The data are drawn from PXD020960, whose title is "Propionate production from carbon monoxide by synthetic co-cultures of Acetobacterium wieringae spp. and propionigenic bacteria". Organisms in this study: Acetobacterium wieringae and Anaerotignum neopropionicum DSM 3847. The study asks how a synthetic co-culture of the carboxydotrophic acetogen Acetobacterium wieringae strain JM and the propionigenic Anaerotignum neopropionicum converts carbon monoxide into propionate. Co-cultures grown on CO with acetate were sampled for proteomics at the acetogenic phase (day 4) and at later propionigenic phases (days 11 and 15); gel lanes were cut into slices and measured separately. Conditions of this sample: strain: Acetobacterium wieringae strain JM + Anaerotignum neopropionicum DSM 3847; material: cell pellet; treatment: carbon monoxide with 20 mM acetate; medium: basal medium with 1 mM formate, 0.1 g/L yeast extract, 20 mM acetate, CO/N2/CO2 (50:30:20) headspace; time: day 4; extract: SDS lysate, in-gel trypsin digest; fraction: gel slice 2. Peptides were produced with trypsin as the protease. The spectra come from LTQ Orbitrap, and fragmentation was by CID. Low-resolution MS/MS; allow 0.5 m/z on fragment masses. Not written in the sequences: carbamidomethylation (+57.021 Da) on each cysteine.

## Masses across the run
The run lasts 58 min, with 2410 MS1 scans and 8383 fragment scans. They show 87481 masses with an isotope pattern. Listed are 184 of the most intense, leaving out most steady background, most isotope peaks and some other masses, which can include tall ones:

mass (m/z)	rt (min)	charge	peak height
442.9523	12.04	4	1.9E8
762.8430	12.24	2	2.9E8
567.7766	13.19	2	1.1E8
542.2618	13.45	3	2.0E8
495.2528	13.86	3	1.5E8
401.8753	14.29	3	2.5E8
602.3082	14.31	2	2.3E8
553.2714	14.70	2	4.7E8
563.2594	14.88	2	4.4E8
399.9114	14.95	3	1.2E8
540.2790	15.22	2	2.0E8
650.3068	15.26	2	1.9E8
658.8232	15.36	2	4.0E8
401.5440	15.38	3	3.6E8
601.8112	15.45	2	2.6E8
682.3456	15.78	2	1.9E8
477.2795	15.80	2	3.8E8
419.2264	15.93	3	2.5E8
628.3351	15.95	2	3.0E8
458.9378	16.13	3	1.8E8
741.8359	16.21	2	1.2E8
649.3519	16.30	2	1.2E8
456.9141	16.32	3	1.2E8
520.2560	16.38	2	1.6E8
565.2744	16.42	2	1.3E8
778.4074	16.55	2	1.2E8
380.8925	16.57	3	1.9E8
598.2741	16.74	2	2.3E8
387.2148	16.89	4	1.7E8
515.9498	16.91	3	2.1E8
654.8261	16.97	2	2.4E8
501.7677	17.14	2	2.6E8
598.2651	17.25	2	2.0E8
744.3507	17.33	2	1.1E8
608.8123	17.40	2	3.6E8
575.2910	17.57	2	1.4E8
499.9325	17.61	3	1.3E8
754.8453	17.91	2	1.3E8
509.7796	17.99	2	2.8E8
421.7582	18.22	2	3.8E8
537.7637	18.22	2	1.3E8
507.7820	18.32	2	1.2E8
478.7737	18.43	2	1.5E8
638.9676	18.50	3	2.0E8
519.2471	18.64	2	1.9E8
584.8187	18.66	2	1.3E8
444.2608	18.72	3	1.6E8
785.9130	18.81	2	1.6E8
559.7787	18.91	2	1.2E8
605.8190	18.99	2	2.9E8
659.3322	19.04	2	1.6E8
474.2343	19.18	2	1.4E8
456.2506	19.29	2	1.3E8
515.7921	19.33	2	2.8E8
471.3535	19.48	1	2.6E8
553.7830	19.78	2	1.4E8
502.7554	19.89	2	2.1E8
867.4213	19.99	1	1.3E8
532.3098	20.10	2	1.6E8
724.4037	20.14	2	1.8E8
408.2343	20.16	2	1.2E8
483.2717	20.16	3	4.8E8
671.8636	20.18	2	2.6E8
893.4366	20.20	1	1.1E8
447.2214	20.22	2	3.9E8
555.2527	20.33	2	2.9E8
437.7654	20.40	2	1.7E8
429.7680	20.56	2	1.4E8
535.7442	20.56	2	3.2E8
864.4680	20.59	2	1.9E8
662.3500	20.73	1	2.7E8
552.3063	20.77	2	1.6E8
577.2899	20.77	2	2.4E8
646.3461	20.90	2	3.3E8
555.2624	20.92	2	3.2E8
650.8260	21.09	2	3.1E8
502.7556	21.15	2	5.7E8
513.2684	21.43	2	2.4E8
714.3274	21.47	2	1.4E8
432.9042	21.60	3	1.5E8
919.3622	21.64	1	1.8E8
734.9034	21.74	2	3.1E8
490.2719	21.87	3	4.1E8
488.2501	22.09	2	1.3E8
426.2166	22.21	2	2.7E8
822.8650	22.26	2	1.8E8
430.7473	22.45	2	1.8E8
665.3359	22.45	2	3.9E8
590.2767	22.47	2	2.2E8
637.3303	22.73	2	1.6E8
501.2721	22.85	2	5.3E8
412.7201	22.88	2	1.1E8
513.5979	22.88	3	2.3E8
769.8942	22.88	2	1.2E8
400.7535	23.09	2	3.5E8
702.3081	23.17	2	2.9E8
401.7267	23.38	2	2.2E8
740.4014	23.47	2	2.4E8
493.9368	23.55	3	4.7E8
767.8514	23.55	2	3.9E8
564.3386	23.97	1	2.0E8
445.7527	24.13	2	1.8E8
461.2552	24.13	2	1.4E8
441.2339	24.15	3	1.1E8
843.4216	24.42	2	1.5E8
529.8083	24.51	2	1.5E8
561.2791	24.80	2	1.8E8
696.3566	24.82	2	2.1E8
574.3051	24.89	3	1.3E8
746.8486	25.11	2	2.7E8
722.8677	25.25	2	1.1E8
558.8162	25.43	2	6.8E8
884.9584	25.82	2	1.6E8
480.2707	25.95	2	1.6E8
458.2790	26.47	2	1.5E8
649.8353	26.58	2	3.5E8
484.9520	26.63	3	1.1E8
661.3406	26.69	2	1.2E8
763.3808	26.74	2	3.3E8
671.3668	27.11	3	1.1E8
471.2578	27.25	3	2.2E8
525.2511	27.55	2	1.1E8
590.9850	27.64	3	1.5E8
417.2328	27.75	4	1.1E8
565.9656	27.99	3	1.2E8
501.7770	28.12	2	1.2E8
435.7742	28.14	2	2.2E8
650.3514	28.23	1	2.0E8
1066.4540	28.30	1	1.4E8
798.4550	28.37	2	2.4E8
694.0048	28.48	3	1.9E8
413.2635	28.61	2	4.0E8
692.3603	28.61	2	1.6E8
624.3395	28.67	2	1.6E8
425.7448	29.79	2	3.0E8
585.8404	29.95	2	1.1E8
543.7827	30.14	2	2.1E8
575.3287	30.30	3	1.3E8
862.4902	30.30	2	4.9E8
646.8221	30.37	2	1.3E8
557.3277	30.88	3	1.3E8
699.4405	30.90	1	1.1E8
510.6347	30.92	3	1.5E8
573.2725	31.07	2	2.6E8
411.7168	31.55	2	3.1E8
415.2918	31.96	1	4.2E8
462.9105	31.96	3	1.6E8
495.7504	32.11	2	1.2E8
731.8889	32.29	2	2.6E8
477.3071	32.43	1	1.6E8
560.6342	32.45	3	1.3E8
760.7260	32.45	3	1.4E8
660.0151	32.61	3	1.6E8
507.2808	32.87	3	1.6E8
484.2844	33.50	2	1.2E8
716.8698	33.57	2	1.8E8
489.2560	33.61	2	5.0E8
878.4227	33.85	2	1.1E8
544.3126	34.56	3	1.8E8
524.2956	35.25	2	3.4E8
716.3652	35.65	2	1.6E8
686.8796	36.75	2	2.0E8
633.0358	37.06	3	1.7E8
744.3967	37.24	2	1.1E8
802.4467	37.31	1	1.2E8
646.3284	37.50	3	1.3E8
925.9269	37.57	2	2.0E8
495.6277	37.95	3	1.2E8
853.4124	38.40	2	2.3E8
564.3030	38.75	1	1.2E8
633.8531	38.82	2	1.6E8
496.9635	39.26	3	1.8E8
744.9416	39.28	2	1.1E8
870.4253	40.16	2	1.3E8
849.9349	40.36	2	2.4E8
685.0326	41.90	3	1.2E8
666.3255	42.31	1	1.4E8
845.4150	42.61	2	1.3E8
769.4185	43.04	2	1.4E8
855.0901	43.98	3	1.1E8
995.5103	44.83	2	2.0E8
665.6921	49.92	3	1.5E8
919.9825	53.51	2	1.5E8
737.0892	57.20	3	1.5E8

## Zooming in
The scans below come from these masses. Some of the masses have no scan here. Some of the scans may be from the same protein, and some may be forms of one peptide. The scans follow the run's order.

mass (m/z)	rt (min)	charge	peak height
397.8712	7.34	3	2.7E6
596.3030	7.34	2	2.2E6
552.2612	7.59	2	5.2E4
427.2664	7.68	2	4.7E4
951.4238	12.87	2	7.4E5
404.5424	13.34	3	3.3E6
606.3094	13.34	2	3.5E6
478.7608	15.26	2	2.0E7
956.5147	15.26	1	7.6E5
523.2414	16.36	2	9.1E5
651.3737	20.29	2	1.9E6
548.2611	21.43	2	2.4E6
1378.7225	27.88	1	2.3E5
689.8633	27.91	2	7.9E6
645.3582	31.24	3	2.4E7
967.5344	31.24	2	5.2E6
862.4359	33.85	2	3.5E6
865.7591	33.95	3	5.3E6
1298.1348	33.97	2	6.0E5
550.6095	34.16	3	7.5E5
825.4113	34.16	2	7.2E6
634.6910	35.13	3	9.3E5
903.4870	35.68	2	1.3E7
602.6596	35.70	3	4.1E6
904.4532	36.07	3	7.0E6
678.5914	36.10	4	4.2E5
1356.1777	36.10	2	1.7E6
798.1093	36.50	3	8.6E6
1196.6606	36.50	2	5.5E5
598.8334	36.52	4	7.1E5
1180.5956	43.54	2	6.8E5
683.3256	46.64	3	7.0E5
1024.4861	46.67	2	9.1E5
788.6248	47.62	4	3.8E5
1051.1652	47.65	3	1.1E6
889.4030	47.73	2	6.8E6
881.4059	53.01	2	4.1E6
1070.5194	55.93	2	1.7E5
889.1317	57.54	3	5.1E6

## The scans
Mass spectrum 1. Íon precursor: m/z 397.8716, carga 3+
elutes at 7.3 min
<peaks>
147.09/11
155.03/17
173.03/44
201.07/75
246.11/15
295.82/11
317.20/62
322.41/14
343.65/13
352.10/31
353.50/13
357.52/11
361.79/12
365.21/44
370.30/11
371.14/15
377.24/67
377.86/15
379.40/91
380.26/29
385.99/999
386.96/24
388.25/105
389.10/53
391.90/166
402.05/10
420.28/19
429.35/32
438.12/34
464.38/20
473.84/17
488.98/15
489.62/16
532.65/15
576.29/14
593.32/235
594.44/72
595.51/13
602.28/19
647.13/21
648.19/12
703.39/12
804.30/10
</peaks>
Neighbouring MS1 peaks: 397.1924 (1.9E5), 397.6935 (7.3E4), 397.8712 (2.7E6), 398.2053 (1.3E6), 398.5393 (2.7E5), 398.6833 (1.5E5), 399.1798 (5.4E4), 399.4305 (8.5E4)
Putative peptide: SDKAEATTAAAR
Confidence: 99%
Source protein: ABC transporter substrate-binding protein (ACWI_18110, A0A1F2PH00)
Assigned peaks: precursor-H2O 3+ at 391.90 | y4 at 388.25 | y3 at 317.20 | b9 2+ at 438.12 | b9-H2O 2+ at 429.35 | b7 2+ at 352.10

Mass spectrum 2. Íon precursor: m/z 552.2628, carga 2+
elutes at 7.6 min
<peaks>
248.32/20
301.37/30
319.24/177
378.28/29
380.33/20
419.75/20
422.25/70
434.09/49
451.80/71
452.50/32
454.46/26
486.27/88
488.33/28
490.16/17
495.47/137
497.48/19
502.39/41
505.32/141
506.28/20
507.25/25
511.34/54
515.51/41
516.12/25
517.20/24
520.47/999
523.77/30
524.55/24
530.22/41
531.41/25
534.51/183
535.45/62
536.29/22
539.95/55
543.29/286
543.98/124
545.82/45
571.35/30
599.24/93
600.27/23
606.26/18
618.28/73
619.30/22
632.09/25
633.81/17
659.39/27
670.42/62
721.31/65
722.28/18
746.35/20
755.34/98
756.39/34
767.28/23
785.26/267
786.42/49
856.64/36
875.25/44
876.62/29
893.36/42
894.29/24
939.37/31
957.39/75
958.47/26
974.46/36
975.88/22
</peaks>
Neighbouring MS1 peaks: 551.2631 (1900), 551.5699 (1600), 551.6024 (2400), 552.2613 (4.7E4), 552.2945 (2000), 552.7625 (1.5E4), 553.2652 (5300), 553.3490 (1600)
Putative peptide: GGSM(ox)HIADATK
Confidence: 99%
Source protein: Thiamine pyrophosphate-dependent dehydrogenase E1 component subunit alpha (FXB42_07610, A0A5D0WQH5)
Assigned peaks: precursor-H2O 2+ at 543.29 | b8 at 785.26 | y3 at 319.24 | y5 at 505.32 | y9 2+ at 495.47 | y7 at 755.34 | b6 at 599.24 | b5 at 486.27 | b10 at 957.39 | y6 at 618.28 | b7 at 670.42 | y4 at 434.09 | b8 M+1 at 786.42 | y7 M+1 at 756.39 | b10-H2O at 939.37 | b10 M+1 at 958.47 | b8-H2O at 767.28 | y6 M+1 at 619.30 | y5 M+1 at 506.28

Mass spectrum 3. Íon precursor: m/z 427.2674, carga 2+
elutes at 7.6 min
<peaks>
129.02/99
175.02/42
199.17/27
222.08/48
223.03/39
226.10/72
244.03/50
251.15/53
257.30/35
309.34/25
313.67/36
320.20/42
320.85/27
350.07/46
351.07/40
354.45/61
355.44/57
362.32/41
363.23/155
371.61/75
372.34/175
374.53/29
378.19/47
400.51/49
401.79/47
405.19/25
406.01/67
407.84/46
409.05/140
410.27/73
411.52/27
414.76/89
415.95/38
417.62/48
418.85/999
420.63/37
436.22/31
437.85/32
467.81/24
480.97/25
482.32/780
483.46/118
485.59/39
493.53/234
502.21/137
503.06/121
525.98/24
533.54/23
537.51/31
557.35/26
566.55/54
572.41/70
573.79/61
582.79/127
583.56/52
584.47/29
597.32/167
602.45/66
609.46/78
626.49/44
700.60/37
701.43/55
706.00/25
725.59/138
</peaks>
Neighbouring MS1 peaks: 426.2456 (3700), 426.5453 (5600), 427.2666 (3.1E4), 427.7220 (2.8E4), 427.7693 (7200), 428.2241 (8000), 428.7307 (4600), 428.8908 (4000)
Putative peptide: KKDPIPR
Confidence: 95%
Source protein: Thiamine pyrophosphate-dependent dehydrogenase E1 component subunit alpha (FXB42_07610, A0A5D0WQH5)
Assigned peaks: y4 at 482.32 | b3 at 372.34 | y5 at 597.32 | y6 2+ at 363.23 | y6 at 725.59 | y4 M+1 at 483.46 | b2 at 257.30

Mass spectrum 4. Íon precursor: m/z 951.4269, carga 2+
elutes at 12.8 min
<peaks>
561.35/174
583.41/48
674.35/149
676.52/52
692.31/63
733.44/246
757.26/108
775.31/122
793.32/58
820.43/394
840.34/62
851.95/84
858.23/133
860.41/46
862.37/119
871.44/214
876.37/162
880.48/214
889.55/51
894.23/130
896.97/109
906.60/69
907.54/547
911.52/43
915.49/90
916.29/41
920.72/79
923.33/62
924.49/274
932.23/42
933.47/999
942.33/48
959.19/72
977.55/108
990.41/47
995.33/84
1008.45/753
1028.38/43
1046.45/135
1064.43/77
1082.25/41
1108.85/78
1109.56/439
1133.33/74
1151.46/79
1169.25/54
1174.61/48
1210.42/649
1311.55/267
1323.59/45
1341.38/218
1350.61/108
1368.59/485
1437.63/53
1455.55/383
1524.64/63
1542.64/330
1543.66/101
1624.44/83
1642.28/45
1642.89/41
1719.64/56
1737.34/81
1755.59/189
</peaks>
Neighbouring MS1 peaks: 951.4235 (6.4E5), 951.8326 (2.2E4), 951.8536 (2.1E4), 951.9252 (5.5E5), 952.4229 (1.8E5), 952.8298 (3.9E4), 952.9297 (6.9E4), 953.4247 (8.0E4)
Putative peptide: AAGCSSGTTTTSSGDSDVIK
Confidence: 99%
Source protein: ABC transporter substrate-binding protein (ACWI_18110, A0A1F2PH00)
Assigned peaks: y10 at 1008.45 | y12 at 1210.42 | y9 at 907.54 | y14 at 1368.59 | y11 at 1109.56 | y8 at 820.43 | y15 at 1455.55 | y16 at 1542.64 | y13 at 1311.55 | y7 at 733.44 | b15 at 1341.38 | y18 2+ at 880.48 | y18-H2O 2+ at 871.44 | b19 at 1755.59 | y5 at 561.35 | b10-H2O at 876.37 | b8-H2O at 674.35 | b10 at 894.23 | b9-H2O at 775.31 | y14-H2O at 1350.61 | b11 at 995.33 | y17 2+ at 851.95 | b18-H2O at 1624.44 | b13-H2O at 1151.46 | b12-H2O at 1064.43 | y16-H2O at 1524.64 | b8 at 692.31 | b9 at 793.32 | b13 at 1169.25 | y15-H2O at 1437.63 | precursor-H2O 2+ at 942.33 | y10-H2O at 990.41 | b15-H2O at 1323.59 | b12 at 1082.25

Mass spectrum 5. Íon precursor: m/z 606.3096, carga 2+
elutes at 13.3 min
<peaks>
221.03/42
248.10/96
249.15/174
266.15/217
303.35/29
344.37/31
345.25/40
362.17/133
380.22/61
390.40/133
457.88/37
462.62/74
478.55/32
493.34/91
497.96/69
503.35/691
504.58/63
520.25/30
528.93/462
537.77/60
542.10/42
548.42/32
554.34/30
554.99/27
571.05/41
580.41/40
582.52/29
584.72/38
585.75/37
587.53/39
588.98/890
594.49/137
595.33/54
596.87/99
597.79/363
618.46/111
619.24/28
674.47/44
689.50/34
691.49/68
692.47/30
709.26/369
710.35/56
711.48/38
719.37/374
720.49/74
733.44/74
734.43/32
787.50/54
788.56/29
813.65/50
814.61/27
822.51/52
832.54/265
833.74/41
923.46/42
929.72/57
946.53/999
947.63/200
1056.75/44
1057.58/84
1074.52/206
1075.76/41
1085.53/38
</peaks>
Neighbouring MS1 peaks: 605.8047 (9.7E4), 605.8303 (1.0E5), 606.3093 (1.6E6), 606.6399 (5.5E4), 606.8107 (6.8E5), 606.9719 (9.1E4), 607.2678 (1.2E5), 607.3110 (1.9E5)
Putative peptide: HQNITDISQR
Confidence: 99%
Source protein: Thiamine pyrophosphate-dependent dehydrogenase E1 component subunit alpha (FXB42_07610, A0A5D0WQH5)
Assigned peaks: y8 at 946.53 | y4 at 503.35 | y9-H2O 2+ at 528.93 | y6 at 719.37 | b6 at 709.26 | precursor-H2O 2+ at 597.79 | y7 at 832.54 | b2 at 266.15 | y9 at 1074.52 | y8 M+1 at 947.63 | b2-NH3 at 249.15 | b5 at 594.49 | b3-H2O at 362.17 | y3 at 390.40 | y5 at 618.46 | b2-H2O at 248.10 | b4 at 493.34 | y9-NH3 at 1057.58 | y6 M+1 at 720.49 | b3 at 380.22 | b6 M+1 at 710.35 | b5 M+1 at 595.33 | b7 at 822.51 | y7 M+1 at 833.74 | y2 at 303.35

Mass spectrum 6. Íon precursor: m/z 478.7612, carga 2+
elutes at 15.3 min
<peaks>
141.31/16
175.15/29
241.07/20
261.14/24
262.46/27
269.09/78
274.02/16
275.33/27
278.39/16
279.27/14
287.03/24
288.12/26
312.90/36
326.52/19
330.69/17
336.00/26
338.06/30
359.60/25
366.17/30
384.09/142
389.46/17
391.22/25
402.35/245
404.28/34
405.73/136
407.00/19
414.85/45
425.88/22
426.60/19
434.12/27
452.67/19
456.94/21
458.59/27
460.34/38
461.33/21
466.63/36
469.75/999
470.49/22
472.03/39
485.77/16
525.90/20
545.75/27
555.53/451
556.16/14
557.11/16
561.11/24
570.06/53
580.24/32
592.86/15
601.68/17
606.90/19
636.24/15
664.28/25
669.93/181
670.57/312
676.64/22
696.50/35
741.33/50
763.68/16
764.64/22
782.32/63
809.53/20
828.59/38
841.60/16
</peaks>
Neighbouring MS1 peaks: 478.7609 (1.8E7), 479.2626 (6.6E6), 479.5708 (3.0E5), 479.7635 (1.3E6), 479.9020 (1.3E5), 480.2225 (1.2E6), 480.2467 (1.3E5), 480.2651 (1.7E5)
Putative peptide: AGSADPVAIR
Confidence: 99%
Source protein: ABC transporter substrate-binding protein (ACWI_18110, A0A1F2PH00)
Assigned peaks: precursor-H2O 2+ at 469.75 | y5 at 555.53 | y6 at 670.57 | b5 at 402.35 | b5-H2O at 384.09 | y8-H2O 2+ at 405.73 | y8 at 828.59 | y1 at 175.15 | y4 at 458.59 | b9-H2O at 764.64

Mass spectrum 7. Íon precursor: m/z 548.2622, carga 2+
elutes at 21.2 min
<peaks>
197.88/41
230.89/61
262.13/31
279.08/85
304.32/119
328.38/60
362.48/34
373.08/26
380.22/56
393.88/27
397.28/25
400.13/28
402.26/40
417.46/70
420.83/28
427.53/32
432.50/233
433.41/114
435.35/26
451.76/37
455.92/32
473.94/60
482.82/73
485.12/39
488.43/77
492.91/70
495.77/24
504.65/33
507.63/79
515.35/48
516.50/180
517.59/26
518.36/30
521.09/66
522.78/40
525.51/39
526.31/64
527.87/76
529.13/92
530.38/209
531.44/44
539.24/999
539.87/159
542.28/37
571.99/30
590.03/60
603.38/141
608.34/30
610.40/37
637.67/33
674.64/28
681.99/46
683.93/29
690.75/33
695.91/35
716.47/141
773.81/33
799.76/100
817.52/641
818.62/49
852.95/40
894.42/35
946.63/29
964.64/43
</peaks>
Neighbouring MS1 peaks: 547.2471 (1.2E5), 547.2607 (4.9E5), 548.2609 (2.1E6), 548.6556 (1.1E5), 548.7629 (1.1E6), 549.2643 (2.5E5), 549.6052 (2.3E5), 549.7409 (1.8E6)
Putative peptide: MM(ox)TLDAIER
Confidence: 95%
Source protein: ABC transporter substrate-binding protein (ACWI_18110, A0A1F2PH00)
Assigned peaks: precursor-H2O 2+ at 539.24 | y7 at 817.52 | y5 at 603.38 | y6 at 716.47 | y2 at 304.32 | b2 at 279.08 | y4 at 488.43 | y3 at 417.46 | b3 at 380.22 | y7 M+1 at 818.62 | y8 at 964.64 | b5 at 608.34 | y8-H2O at 946.63

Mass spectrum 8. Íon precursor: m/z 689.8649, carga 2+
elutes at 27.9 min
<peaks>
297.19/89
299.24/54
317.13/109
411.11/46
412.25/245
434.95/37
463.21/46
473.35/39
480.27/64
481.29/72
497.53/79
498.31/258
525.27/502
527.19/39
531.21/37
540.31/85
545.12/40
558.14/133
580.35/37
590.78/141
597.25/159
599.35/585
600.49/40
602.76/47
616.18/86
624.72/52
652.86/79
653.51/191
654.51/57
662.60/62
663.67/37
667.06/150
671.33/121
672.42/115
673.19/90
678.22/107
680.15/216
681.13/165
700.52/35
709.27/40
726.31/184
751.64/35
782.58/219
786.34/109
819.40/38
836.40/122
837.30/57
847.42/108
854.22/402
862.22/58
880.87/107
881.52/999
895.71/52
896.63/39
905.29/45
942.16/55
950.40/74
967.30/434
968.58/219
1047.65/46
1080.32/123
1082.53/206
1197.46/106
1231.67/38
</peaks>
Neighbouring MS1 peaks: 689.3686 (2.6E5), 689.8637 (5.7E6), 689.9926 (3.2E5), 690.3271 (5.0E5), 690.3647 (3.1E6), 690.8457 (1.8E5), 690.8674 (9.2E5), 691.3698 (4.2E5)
Putative peptide: KVAIIQEVSNDY
Confidence: 99%
Source protein: ABC transporter substrate-binding protein (ACWI_18110, A0A1F2PH00)
Assigned peaks: b8 at 881.52 | b11 2+ at 599.35 | b5 at 525.27 | y8 at 967.30 | y7 at 854.22 | y4 at 498.31 | b4 at 412.25 | b7 at 782.58 | b9 at 968.58 | b10 at 1082.53 | b6 at 653.51 | y6 at 726.31 | y5 at 597.25 | y9 at 1080.32 | y7-H2O at 836.40 | b11 at 1197.46 | y2 at 297.19 | y4-H2O at 480.27 | b6 M+1 at 654.51 | b3 at 299.24 | y3 at 411.11 | y6-NH3 at 709.27 | y5-NH3 at 580.35

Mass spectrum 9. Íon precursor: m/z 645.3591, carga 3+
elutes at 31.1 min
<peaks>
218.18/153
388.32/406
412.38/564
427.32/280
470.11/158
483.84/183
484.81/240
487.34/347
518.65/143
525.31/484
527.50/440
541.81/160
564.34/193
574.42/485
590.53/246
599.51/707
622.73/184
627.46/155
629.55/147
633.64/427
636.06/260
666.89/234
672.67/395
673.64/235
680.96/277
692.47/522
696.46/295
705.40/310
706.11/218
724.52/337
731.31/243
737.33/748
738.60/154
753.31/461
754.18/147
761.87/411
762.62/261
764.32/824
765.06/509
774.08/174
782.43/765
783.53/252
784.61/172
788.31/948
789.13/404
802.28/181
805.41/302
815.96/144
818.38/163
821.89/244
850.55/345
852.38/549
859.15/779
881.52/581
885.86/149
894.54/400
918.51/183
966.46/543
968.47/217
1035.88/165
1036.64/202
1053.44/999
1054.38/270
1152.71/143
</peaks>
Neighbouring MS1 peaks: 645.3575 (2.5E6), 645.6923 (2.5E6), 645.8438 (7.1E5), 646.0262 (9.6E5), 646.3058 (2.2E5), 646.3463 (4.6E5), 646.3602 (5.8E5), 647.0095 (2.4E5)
Compared with scan 8, this peptide measures about 555.34 Da heavier. Shared peaks include scan 8's b4, b5, b7, b8, b9 and b11 2+. Moved by the same mass: that scan's y2 to 852.38 (y8 here), y3 to 966.46 (y9 here), y4 to 1053.44 (y10 here).
Putative peptide: KVAIIQEVSNDYSVGLAK
Confidence: 99%
Source protein: ABC transporter substrate-binding protein (ACWI_18110, A0A1F2PH00)
Assigned peaks: y10 at 1053.44 | b16 2+ at 859.15 | b7 at 782.43 | y7 at 737.33 | b11 2+ at 599.51 | b8 at 881.52 | b4 at 412.38 | y8 at 852.38 | y9 at 966.46 | b14-H2O 2+ at 765.06 | y6 at 574.42 | b5 at 525.31 | y10 2+ at 527.50 | y14 2+ at 761.87 | y4 at 388.32 | b17 2+ at 894.54 | y5 at 487.34 | b13 2+ at 724.52 | y13 2+ at 705.40 | y13-H2O 2+ at 696.46 | b12 2+ at 680.96 | y10 M+1 at 1054.38 | b7 M+1 at 783.53 | b11-H2O 2+ at 590.53 | b9 2+ at 484.81 | b9 at 968.47 | y9 2+ at 483.84 | b15 2+ at 802.28 | b14 2+ at 774.08 | y15 2+ at 818.38 | b10 2+ at 541.81 | y2 at 218.18

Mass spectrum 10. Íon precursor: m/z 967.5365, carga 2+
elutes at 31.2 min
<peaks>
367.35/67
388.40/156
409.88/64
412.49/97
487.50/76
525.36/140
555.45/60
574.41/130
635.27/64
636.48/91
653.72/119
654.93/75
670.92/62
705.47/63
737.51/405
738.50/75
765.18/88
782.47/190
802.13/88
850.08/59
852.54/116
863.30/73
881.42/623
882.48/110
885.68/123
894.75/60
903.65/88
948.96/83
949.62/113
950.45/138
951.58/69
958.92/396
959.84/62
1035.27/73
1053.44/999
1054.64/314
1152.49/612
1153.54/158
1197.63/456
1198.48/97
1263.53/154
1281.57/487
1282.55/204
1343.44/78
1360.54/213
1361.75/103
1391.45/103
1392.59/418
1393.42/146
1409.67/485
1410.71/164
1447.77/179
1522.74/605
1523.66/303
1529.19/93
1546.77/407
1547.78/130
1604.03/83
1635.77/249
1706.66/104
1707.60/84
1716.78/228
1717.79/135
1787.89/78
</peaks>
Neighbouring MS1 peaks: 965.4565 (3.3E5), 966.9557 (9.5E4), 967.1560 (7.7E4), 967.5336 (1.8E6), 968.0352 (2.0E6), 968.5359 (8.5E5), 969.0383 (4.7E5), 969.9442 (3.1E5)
The same neutral mass as scan 9, in a different charge state and at about the same time. Recurring here: that scan's b7, b8, y4, y6, y7, y8, y10 and y13 2+.
Putative peptide: KVAIIQEVSNDYSVGLAK
Confidence: 99%
Source protein: ABC transporter substrate-binding protein (ACWI_18110, A0A1F2PH00)
Assigned peaks: y10 at 1053.44 | b8 at 881.42 | y11 at 1152.49 | y14 at 1522.74 | y12 at 1281.57 | y13 at 1409.67 | b11 at 1197.63 | y13-NH3 at 1392.59 | b14 at 1546.77 | y7 at 737.51 | precursor-H2O 2+ at 958.92 | y10 M+1 at 1054.64 | y14 M+1 at 1523.66 | y15 at 1635.77 | b16 at 1716.78 | b12 at 1360.54 | y12 M+1 at 1282.55 | b7 at 782.47 | b13 at 1447.77 | y13 M+1 at 1410.71 | y11 M+1 at 1153.54 | y4 at 388.40 | y12-H2O at 1263.53 | y13-NH3 M+1 at 1393.42 | b5 at 525.36 | b9-H2O at 950.45 | b16 M+1 at 1717.79 | y6 at 574.41 | b14 M+1 at 1547.78 | y8 at 852.54 | b8 M+1 at 882.48 | b11 M+1 at 1198.48 | b6-NH3 at 636.48 | y17 2+ at 903.65 | y7 M+1 at 738.50 | b6-H2O at 635.27 | y13 2+ at 705.47

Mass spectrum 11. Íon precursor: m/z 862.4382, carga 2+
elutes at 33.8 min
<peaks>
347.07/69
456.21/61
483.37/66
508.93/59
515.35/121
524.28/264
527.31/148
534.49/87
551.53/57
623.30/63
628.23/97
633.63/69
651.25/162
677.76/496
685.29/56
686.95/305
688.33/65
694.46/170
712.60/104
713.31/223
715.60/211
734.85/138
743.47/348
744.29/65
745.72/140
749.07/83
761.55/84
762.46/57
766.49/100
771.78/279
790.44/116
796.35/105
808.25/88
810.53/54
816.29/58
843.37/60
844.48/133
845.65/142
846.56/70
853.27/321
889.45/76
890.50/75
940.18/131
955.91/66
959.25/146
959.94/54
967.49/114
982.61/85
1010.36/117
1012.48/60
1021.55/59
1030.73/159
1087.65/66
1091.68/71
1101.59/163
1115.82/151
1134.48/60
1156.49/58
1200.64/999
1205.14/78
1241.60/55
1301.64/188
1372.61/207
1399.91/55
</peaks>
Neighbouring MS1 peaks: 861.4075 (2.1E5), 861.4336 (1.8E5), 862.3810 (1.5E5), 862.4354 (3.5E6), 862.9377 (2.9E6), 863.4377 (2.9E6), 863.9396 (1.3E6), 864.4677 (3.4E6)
Putative peptide: AYPDRENIAAVTALGY
Confidence: 99%
Source protein: ABC transporter substrate-binding protein (ACWI_18110, A0A1F2PH00)
Assigned peaks: b11 at 1200.64 | b14 2+ at 743.47 | precursor-H2O 2+ at 853.27 | b13 2+ at 686.95 | y5 at 524.28 | b13 at 1372.61 | b12 at 1301.64 | y7 at 694.46 | b10 at 1101.59 | y14 2+ at 745.72 | y6 at 623.30 | b9-H2O at 1012.48

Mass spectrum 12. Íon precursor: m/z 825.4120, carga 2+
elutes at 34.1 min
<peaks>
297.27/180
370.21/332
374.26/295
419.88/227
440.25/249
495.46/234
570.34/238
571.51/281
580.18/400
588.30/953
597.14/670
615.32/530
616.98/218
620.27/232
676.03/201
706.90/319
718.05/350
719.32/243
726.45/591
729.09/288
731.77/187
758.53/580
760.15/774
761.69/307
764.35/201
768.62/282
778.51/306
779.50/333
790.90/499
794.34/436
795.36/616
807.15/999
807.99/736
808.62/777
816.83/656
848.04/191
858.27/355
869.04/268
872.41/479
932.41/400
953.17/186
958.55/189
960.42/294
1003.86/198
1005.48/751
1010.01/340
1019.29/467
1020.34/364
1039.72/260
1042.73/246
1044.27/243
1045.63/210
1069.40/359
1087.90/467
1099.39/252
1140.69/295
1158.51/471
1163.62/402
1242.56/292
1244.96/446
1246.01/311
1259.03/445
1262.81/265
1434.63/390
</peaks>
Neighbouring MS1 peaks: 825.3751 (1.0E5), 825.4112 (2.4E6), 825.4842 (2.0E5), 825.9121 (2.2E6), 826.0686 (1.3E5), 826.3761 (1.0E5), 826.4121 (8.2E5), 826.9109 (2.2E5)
Putative peptide: NTGDQDFNGILTNIK
Confidence: 99%
Source protein: ABC transporter substrate-binding protein (ACWI_18110, A0A1F2PH00)
Assigned peaks: y5 at 588.30 | y7 at 758.53 | y8 at 872.41 | y13 at 1434.63 | y13 2+ at 718.05 | y3 at 374.26 | y14 2+ at 768.62 | b10-H2O at 1044.27 | y5-H2O at 570.34

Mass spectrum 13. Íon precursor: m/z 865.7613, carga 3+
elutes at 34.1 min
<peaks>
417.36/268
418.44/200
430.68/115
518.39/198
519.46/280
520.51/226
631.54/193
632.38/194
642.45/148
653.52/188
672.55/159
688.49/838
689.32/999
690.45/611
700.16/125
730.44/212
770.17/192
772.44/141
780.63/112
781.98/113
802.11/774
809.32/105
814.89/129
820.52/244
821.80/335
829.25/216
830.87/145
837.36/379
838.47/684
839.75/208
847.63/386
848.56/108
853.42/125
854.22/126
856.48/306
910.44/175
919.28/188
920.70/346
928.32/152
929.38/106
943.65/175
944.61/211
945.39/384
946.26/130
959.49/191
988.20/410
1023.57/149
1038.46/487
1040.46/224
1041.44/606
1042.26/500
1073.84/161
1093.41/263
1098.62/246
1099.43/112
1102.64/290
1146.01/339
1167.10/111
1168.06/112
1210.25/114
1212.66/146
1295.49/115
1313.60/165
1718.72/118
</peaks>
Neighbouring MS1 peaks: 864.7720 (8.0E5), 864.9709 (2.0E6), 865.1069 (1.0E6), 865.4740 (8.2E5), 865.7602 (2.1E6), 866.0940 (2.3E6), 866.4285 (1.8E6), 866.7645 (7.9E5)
Putative peptide: DFEGATGMITIDANGDATKNEAIIK
Confidence: 99%
Source protein: ABC transporter substrate-binding protein (ACWI_18110, A0A1F2PH00)
Assigned peaks: y20 2+ at 1038.46 | y19 2+ at 988.20 | y16 2+ at 837.36 | y10 or y22 2+ at 1102.64 | y14 2+ at 730.44 | y18 2+ at 959.49 | b10 at 1023.57 | y23 2+ at 1167.10 | b8 at 809.32

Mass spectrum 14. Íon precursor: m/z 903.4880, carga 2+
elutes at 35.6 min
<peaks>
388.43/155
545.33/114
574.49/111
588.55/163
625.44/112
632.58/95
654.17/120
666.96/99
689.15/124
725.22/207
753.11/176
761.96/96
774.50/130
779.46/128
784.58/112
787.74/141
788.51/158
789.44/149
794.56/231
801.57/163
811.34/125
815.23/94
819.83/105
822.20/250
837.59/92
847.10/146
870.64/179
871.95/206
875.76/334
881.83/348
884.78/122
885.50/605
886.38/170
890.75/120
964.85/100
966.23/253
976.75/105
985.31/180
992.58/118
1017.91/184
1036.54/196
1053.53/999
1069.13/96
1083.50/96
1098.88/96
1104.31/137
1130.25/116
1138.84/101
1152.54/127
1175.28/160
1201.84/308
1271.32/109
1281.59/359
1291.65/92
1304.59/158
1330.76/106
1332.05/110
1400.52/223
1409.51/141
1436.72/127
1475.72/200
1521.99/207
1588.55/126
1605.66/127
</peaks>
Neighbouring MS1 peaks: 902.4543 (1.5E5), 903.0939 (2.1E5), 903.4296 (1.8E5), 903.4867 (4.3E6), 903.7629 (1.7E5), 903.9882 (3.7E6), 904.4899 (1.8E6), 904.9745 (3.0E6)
Relative to scan 10, this peptide measures about 128.10 Da lighter. Shared peaks include scan 10's y10, y11, y12 and y13.
Putative peptide: VAIIQEVSNDYSVGLAK
Confidence: 99%
Source protein: ABC transporter substrate-binding protein (ACWI_18110, A0A1F2PH00)
Assigned peaks: y10 at 1053.53 | y12 at 1281.59 | b14 at 1475.72 | y13 at 1409.51 | y11 at 1152.54 | y14 2+ at 761.96 | a12 at 1291.65

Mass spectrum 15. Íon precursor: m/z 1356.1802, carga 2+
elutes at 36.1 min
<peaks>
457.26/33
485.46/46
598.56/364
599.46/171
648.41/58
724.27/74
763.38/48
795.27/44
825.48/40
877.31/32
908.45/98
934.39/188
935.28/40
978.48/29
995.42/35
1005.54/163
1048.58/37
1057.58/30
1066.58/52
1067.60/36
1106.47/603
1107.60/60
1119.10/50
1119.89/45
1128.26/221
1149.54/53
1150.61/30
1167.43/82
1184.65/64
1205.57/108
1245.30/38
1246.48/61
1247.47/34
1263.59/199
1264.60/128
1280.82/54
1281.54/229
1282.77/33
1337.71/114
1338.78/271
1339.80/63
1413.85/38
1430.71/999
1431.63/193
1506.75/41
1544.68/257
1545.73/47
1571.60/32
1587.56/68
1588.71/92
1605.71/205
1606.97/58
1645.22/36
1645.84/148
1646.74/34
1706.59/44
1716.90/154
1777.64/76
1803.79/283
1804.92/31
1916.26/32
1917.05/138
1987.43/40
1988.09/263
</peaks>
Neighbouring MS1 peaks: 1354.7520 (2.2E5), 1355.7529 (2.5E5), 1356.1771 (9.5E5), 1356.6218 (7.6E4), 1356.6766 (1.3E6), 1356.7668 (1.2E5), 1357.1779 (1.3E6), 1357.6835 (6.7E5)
Putative peptide: TNQIPAVALSATNPQVTAGNDYYFR
Confidence: 99%
Source protein: ABC transporter substrate-binding protein (ACWI_18110, A0A1F2PH00)
Assigned peaks: y12 at 1430.71 | y9 at 1106.47 | y16 at 1803.79 | y18 at 1988.09 | y13 at 1544.68 | b13 at 1281.54 | y21 2+ at 1128.26 | b16 at 1605.71 | b13-H2O at 1263.59 | y12 M+1 at 1431.63 | y7 at 934.39 | y8 at 1005.54 | y15 at 1716.90 | y14 at 1645.84 | y17 at 1917.05 | y10 at 1205.57 | b9 at 908.45 | b16-NH3 at 1588.71 | b12 at 1167.43 | b7 at 724.27 | y22 2+ at 1184.65 | y9 M+1 at 1107.60 | y4 at 648.41 | b12-H2O at 1149.54 | b11 at 1066.58 | y5 at 763.38 | y13 M+1 at 1545.73 | y3 at 485.46 | b8 at 795.27 | b15 at 1506.75 | y7 M+1 at 935.28 | b11-H2O at 1048.58 | b11 M+1 at 1067.60 | b10 at 995.42 | y14 M+1 at 1646.74 | b4 at 457.26 | y6 at 877.31 | y16 M+1 at 1804.92 | b10-NH3 at 978.48

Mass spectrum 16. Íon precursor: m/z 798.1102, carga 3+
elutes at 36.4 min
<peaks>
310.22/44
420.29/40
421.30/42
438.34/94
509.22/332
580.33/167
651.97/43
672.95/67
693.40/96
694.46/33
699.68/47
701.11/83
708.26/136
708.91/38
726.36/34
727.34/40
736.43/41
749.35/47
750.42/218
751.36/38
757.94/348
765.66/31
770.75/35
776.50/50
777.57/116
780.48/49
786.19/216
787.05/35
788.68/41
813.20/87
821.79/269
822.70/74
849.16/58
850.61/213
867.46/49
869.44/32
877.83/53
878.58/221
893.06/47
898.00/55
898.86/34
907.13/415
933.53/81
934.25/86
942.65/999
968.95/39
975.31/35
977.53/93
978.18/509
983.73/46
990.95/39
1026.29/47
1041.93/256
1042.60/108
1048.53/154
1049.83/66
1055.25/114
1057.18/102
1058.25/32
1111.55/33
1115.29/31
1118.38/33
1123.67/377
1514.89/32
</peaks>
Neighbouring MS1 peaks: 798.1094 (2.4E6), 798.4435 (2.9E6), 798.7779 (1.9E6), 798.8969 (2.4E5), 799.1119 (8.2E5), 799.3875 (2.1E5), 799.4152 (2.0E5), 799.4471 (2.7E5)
Putative peptide: GILGANGIVGAGHNIAVGAGLAAQYK
Confidence: 99%
Source protein: Thiamine pyrophosphate-dependent dehydrogenase E1 component subunit alpha (FXB42_07610, A0A5D0WQH5)
Assigned peaks: b22 2+ at 942.65 | b23 2+ at 978.18 | b21 2+ at 907.13 | b25 2+ at 1123.67 | b17 2+ at 757.94 | y4 at 509.22 | b19 2+ or y8 at 821.79 | b24 2+ at 1041.93 | y9 at 878.58 | y7 at 750.42 | b20 2+ at 850.61 | y5 at 580.33 | y11 at 1048.53 | b16 2+ at 708.26 | b18-H2O 2+ or b9-H2O at 777.57 | y23 2+ at 1055.25 | y6 at 693.40 | y3 at 438.34 | y10 at 977.53 | b19-H2O 2+ at 813.20 | y20 2+ at 934.25 | b22-H2O 2+ at 933.53 | b15 2+ at 672.95 | y18 2+ at 849.16 | y2 at 310.22 | y3-NH3 at 421.30 | y3-H2O at 420.29 | y21 2+ at 990.95 | y7 M+1 at 751.36 | y24 2+ at 1111.55 | y6 M+1 at 694.46 | b17 at 1514.89

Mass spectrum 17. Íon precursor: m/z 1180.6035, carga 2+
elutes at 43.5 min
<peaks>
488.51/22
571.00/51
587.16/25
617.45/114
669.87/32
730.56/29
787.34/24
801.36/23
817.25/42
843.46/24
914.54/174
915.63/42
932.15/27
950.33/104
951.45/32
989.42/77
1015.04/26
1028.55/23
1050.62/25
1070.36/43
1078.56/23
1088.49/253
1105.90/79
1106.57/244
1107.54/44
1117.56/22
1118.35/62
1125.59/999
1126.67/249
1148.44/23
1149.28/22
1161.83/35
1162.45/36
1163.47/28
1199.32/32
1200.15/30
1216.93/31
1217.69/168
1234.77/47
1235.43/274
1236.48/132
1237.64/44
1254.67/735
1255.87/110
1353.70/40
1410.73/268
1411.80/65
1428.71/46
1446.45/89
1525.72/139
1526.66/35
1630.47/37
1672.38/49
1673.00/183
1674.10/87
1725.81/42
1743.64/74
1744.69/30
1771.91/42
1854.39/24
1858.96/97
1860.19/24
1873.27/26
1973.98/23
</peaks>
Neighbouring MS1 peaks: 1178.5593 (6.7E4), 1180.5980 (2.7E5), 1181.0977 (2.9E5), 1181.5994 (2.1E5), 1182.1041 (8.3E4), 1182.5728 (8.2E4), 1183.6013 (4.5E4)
Putative peptide: (ac)-NTVYM(ox)VGAGPGDPELITVKGQR
Confidence: 65%
Lower-ranked matches: another sequence or form (35%)
Source protein: Precorrin-4 C(11)-methyltransferase (cbiF, A0A1F2PNL0), if the peptide is right
Assigned peaks: b11-NH3 at 1088.49 | b16 at 1673.00 | y8 at 914.54 | b14 at 1446.45 | b16 M+1 at 1674.10 | b14-H2O at 1428.71 | y8 M+1 at 915.63 | y7 at 801.36 | y4 at 488.51

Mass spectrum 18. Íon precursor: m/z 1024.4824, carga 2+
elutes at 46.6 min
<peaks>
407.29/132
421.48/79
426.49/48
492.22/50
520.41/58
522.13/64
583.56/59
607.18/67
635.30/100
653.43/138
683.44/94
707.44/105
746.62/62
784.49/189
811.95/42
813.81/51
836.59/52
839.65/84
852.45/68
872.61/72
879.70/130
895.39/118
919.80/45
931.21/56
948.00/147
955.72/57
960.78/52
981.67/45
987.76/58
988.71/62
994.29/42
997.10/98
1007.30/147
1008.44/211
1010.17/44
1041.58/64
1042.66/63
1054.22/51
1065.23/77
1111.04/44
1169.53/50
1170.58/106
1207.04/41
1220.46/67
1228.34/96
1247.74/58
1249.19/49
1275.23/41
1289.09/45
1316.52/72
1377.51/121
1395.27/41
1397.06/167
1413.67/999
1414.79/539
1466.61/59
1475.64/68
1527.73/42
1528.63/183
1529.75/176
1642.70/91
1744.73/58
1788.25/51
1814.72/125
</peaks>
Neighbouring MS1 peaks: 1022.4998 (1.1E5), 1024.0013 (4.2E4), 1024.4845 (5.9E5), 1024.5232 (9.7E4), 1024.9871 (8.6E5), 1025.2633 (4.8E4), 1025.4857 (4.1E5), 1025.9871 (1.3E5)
Putative peptide: VCFLDPFQGTVMANYASK
Confidence: 99%
Source protein: ABC transporter substrate-binding protein (ACWI_18110, A0A1F2PH00)
Assigned peaks: y13 at 1413.67 | y13 M+1 at 1414.79 | y7 at 784.49 | y14 at 1528.63 | y14 M+1 at 1529.75 | b8 at 1007.30 | y6 at 653.43 | b3 at 407.29 | b7 at 879.70 | b16 at 1814.72 | b12-H2O at 1377.51 | y16 2+ at 895.39 | y13 2+ at 707.44 | b5 at 635.30 | y12 at 1316.52 | a5 at 607.18 | y10 at 1041.58 | b13 at 1466.61 | b11-NH3 at 1247.74 | b4 at 520.41 | y11 at 1169.53 | a4 at 492.22

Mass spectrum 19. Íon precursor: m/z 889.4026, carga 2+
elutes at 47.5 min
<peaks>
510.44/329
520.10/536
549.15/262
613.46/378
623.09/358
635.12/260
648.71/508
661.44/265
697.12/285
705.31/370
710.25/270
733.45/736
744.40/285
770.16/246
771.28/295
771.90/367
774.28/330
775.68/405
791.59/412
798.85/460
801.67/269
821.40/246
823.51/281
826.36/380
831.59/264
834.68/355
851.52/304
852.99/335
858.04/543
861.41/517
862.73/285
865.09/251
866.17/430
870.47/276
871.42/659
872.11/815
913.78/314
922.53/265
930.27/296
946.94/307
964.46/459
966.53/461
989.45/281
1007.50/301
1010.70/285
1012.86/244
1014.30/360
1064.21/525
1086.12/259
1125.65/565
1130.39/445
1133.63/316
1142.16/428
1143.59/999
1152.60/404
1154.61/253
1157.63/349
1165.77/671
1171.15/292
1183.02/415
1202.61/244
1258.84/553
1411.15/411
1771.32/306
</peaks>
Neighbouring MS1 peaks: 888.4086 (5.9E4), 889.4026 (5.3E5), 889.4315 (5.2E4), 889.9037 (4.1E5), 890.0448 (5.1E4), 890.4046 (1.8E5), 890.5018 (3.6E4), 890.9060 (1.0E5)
Against scan 18, this peptide measures about 270.16 Da lighter. Recurring here: scan 18's b4, b5 and b8. Shifted by that mass: scan 18's y10 to 771.28 (y7 here), y13 to 1143.59 (y10 here), y14 to 1258.84 (y11 here).
Putative peptide: VCFLDPFQGTVM(ox)ANY
Confidence: 65%
Lower-ranked matches: another sequence or form (35%)
Source protein: ABC transporter substrate-binding protein (ACWI_18110, A0A1F2PH00), if the peptide is right
Assigned peaks: y10 at 1143.59 | b10 at 1165.77 | y11 at 1258.84 | b4 at 520.10 | y5 at 613.46 | b8 at 1007.50 | y7 at 771.28 | b8-H2O at 989.45 | b5 at 635.12

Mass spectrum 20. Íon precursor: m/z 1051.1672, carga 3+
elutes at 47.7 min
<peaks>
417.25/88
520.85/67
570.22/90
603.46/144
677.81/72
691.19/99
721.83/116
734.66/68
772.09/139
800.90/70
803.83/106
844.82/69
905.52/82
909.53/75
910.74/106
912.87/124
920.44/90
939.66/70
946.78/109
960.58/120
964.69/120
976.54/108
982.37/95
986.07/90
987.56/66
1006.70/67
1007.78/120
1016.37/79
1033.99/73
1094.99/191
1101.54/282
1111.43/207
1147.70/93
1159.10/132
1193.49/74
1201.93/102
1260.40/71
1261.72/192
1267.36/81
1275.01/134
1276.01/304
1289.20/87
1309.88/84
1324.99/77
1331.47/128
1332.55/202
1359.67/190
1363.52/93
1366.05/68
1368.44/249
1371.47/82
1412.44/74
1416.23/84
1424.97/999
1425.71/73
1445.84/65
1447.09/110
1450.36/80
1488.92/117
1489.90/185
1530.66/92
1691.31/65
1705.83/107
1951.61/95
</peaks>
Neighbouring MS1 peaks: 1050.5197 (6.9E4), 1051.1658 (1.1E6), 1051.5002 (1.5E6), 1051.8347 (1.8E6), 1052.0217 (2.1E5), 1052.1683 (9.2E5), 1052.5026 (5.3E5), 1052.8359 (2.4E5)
Putative peptide: AYPDRENIAAVTALGYDGYM(ox)M(ox)TLDAIER
Confidence: 90%
Source protein: ABC transporter substrate-binding protein (ACWI_18110, A0A1F2PH00)
Assigned peaks: b26 2+ at 1424.97 | b10 at 1101.54 | b25 2+ at 1368.44 | y9 at 1111.43 | b24 2+ at 1332.55 | b20 2+ at 1094.99 | y5 or b5 at 603.46 | b15 2+ at 772.09 | b21-H2O 2+ at 1159.10 | y8 at 964.69 | y17 2+ at 976.54 | b16 at 1705.83 | y22-H2O 2+ at 1201.93 | y3 at 417.25 | y26-H2O 2+ at 1450.36 | b18 2+ at 939.66 | b14-H2O 2+ at 734.66

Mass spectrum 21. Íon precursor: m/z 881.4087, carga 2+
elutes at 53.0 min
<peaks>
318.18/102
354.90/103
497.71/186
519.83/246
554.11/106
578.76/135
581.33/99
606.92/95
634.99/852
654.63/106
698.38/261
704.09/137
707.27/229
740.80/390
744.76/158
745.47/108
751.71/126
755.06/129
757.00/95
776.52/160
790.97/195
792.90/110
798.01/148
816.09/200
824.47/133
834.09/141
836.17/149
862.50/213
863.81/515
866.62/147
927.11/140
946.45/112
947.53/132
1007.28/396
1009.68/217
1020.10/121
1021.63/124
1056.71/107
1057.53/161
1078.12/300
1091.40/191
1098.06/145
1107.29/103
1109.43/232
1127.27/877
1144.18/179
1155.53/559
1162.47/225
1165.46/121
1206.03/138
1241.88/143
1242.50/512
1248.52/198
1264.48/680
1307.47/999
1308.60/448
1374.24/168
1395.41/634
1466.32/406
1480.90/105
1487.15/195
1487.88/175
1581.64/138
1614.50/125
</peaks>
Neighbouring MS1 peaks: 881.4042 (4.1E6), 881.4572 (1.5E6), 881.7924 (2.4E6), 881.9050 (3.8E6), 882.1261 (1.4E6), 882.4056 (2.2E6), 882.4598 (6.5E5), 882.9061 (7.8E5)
Compared with scan 18, this peptide measures about 286.15 Da lighter. The peaks in common include scan 18's b5, b8 and b13. Moved by the same mass: scan 18's y10 to 755.06 (y7 here), y13 to 1127.27 (y10 here), y14 to 1242.50 (y11 here).
Putative peptide: VCFLDPFQGTVMANY
Confidence: 99%
Source protein: ABC transporter substrate-binding protein (ACWI_18110, A0A1F2PH00)
Assigned peaks: y10 at 1127.27 | b5 at 634.99 | b11 at 1264.48 | b12 at 1395.41 | y11 at 1242.50 | b13 at 1466.32 | b8 at 1007.28 | b4 at 519.83 | a6 at 704.09 | y7 at 755.06 | b10 at 1165.46

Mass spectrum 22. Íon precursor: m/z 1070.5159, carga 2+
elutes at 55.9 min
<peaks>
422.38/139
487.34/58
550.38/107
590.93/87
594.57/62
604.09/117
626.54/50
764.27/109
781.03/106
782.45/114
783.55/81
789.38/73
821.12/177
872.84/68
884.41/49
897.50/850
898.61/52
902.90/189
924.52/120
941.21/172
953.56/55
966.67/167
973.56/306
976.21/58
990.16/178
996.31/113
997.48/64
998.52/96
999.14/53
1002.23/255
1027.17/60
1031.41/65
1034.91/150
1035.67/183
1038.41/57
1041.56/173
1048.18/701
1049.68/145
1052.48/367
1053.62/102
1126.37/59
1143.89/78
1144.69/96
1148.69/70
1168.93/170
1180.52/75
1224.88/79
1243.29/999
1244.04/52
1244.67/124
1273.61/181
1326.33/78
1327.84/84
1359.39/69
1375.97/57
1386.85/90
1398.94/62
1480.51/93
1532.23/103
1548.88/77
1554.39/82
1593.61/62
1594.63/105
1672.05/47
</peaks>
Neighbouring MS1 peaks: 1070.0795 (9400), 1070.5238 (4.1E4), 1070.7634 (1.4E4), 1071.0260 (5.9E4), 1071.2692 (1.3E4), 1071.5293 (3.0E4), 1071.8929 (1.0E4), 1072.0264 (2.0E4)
Putative peptide: GAEILEEAM(ox)ALVDPDTFFR
Confidence: 70%
Lower-ranked matches: another sequence or form (30%)
Source protein: Xylulose kinase (FXB42_16720, A0A5D0WH67), if the peptide is right
Assigned peaks: b12 at 1243.29 | y7 at 897.50 | y6 at 782.45 | y8 at 996.31 | y13 2+ or y6-H2O at 764.27 | b11 at 1144.69 | y10 2+ at 590.93 | y11 at 1327.84 | y10 at 1180.52 | b10 at 1031.41 | y8 M+1 at 997.48 | b11-H2O at 1126.37 | y7 M+1 at 898.61

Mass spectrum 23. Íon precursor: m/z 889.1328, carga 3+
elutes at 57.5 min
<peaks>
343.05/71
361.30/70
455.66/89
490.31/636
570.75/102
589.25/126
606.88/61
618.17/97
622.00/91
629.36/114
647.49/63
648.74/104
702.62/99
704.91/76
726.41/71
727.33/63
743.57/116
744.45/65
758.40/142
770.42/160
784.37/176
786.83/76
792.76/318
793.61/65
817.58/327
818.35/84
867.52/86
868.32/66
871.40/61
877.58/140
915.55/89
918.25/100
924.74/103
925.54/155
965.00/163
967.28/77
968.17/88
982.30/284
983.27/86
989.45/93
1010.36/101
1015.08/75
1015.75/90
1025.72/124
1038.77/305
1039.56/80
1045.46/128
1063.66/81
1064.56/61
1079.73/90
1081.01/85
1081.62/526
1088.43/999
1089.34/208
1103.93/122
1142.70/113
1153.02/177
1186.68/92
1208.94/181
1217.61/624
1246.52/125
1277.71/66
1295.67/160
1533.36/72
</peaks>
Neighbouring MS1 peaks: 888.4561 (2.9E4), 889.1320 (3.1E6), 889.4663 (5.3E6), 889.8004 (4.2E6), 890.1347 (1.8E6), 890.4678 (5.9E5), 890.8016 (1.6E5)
Putative peptide: ALASKFPDVASAVLDVYTDIVEEGR
Confidence: 99%
Source protein: Thiamine pyrophosphate-dependent dehydrogenase E1 component subunit alpha (FXB42_07610, A0A5D0WQH5)
Assigned peaks: b21 2+ at 1088.43 | y4 at 490.31 | b23 2+ at 1217.61 | y9 at 1081.62 | y7 at 817.58 | b16 2+ at 792.76 | b23-H2O 2+ at 1208.94 | y11 at 1295.67 | y5 at 589.25 | b24 2+ at 1246.52 | b15 2+ at 743.57 | b13 2+ at 629.36 | b21-H2O 2+ at 1079.73 | y19-H2O 2+ at 1015.75 | y9-H2O at 1063.66 | y18-H2O 2+ at 967.28 | y12 2+ at 704.91 | y3 at 361.30 | y11-H2O at 1277.71

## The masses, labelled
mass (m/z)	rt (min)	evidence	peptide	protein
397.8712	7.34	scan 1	SDKAEATTAAAR	ABC transporter substrate-binding protein (A0A1F2PH00)
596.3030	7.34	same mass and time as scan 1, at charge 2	SDKAEATTAAAR	ABC transporter substrate-binding protein (A0A1F2PH00)
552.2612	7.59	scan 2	GGSM(ox)HIADATK	Thiamine pyrophosphate-dependent dehydrogenase E1 component subunit alpha (A0A5D0WQH5)
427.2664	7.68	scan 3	KKDPIPR	Thiamine pyrophosphate-dependent dehydrogenase E1 component subunit alpha (A0A5D0WQH5)
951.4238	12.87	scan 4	AAGCSSGTTTTSSGDSDVIK	ABC transporter substrate-binding protein (A0A1F2PH00)
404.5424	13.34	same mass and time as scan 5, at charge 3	HQNITDISQR	Thiamine pyrophosphate-dependent dehydrogenase E1 component subunit alpha (A0A5D0WQH5)
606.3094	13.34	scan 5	HQNITDISQR	Thiamine pyrophosphate-dependent dehydrogenase E1 component subunit alpha (A0A5D0WQH5)
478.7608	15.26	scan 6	AGSADPVAIR	ABC transporter substrate-binding protein (A0A1F2PH00)
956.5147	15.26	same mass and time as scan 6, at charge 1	AGSADPVAIR	ABC transporter substrate-binding protein (A0A1F2PH00)
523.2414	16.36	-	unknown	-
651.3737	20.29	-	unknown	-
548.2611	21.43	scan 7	MM(ox)TLDAIER	ABC transporter substrate-binding protein (A0A1F2PH00)
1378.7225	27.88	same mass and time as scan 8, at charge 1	KVAIIQEVSNDY	ABC transporter substrate-binding protein (A0A1F2PH00)
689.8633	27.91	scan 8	KVAIIQEVSNDY	ABC transporter substrate-binding protein (A0A1F2PH00)
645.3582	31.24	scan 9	KVAIIQEVSNDYSVGLAK	ABC transporter substrate-binding protein (A0A1F2PH00)
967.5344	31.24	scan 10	KVAIIQEVSNDYSVGLAK	ABC transporter substrate-binding protein (A0A1F2PH00)
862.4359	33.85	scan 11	AYPDRENIAAVTALGY	ABC transporter substrate-binding protein (A0A1F2PH00)
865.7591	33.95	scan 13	DFEGATGMITIDANGDATKNEAIIK	ABC transporter substrate-binding protein (A0A1F2PH00)
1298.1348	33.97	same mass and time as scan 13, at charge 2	DFEGATGMITIDANGDATKNEAIIK	ABC transporter substrate-binding protein (A0A1F2PH00)
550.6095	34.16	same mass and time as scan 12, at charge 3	NTGDQDFNGILTNIK	ABC transporter substrate-binding protein (A0A1F2PH00)
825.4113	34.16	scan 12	NTGDQDFNGILTNIK	ABC transporter substrate-binding protein (A0A1F2PH00)
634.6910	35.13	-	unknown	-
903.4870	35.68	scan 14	VAIIQEVSNDYSVGLAK	ABC transporter substrate-binding protein (A0A1F2PH00)
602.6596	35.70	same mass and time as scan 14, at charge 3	VAIIQEVSNDYSVGLAK	ABC transporter substrate-binding protein (A0A1F2PH00)
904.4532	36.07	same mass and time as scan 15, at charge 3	TNQIPAVALSATNPQVTAGNDYYFR	ABC transporter substrate-binding protein (A0A1F2PH00)
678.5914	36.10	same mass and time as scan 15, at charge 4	TNQIPAVALSATNPQVTAGNDYYFR	ABC transporter substrate-binding protein (A0A1F2PH00)
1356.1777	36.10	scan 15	TNQIPAVALSATNPQVTAGNDYYFR	ABC transporter substrate-binding protein (A0A1F2PH00)
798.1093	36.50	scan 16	GILGANGIVGAGHNIAVGAGLAAQYK	Thiamine pyrophosphate-dependent dehydrogenase E1 component subunit alpha (A0A5D0WQH5)
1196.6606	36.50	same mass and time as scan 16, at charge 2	GILGANGIVGAGHNIAVGAGLAAQYK	Thiamine pyrophosphate-dependent dehydrogenase E1 component subunit alpha (A0A5D0WQH5)
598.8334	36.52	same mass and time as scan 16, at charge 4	GILGANGIVGAGHNIAVGAGLAAQYK	Thiamine pyrophosphate-dependent dehydrogenase E1 component subunit alpha (A0A5D0WQH5)
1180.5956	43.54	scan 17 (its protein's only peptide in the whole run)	(ac)-NTVYM(ox)VGAGPGDPELITVKGQR (uncertain)	cbiF, if the peptide is right (rests on one peptide)
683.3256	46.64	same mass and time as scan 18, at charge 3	VCFLDPFQGTVMANYASK	ABC transporter substrate-binding protein (A0A1F2PH00)
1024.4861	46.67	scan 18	VCFLDPFQGTVMANYASK	ABC transporter substrate-binding protein (A0A1F2PH00)
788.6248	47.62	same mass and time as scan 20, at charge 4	AYPDRENIAAVTALGYDGYM(ox)M(ox)TLDAIER	ABC transporter substrate-binding protein (A0A1F2PH00)
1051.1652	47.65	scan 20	AYPDRENIAAVTALGYDGYM(ox)M(ox)TLDAIER	ABC transporter substrate-binding protein (A0A1F2PH00)
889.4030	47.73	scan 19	VCFLDPFQGTVM(ox)ANY (uncertain)	ABC transporter substrate-binding protein (A0A1F2PH00), if the peptide is right
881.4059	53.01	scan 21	VCFLDPFQGTVMANY	ABC transporter substrate-binding protein (A0A1F2PH00)
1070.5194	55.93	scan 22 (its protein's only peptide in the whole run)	GAEILEEAM(ox)ALVDPDTFFR (uncertain)	Xylulose kinase (A0A5D0WH67), if the peptide is right (rests on one peptide)
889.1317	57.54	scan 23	ALASKFPDVASAVLDVYTDIVEEGR	Thiamine pyrophosphate-dependent dehydrogenase E1 component subunit alpha (A0A5D0WQH5)

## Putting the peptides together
- Scans 1, 4, 6, 7, 8, 9, 10, 11, 12, 13, 14, 15, 18, 20 and 21: 14 peptides of ABC transporter substrate-binding protein (ACWI_18110, A0A1F2PH00). These scans cover residues 18-37, 83-94, 122-164, 170-187, 210-224, 304-341 and 349-373 of its 389 residues. Scan 19 may belong here too.
- Scans 2, 3, 5, 16 and 23: 5 peptides of Thiamine pyrophosphate-dependent dehydrogenase E1 component subunit alpha (FXB42_07610, A0A5D0WQH5). These scans cover residues 87-123, 175-184, 252-258 and 292-316 of its 318 residues.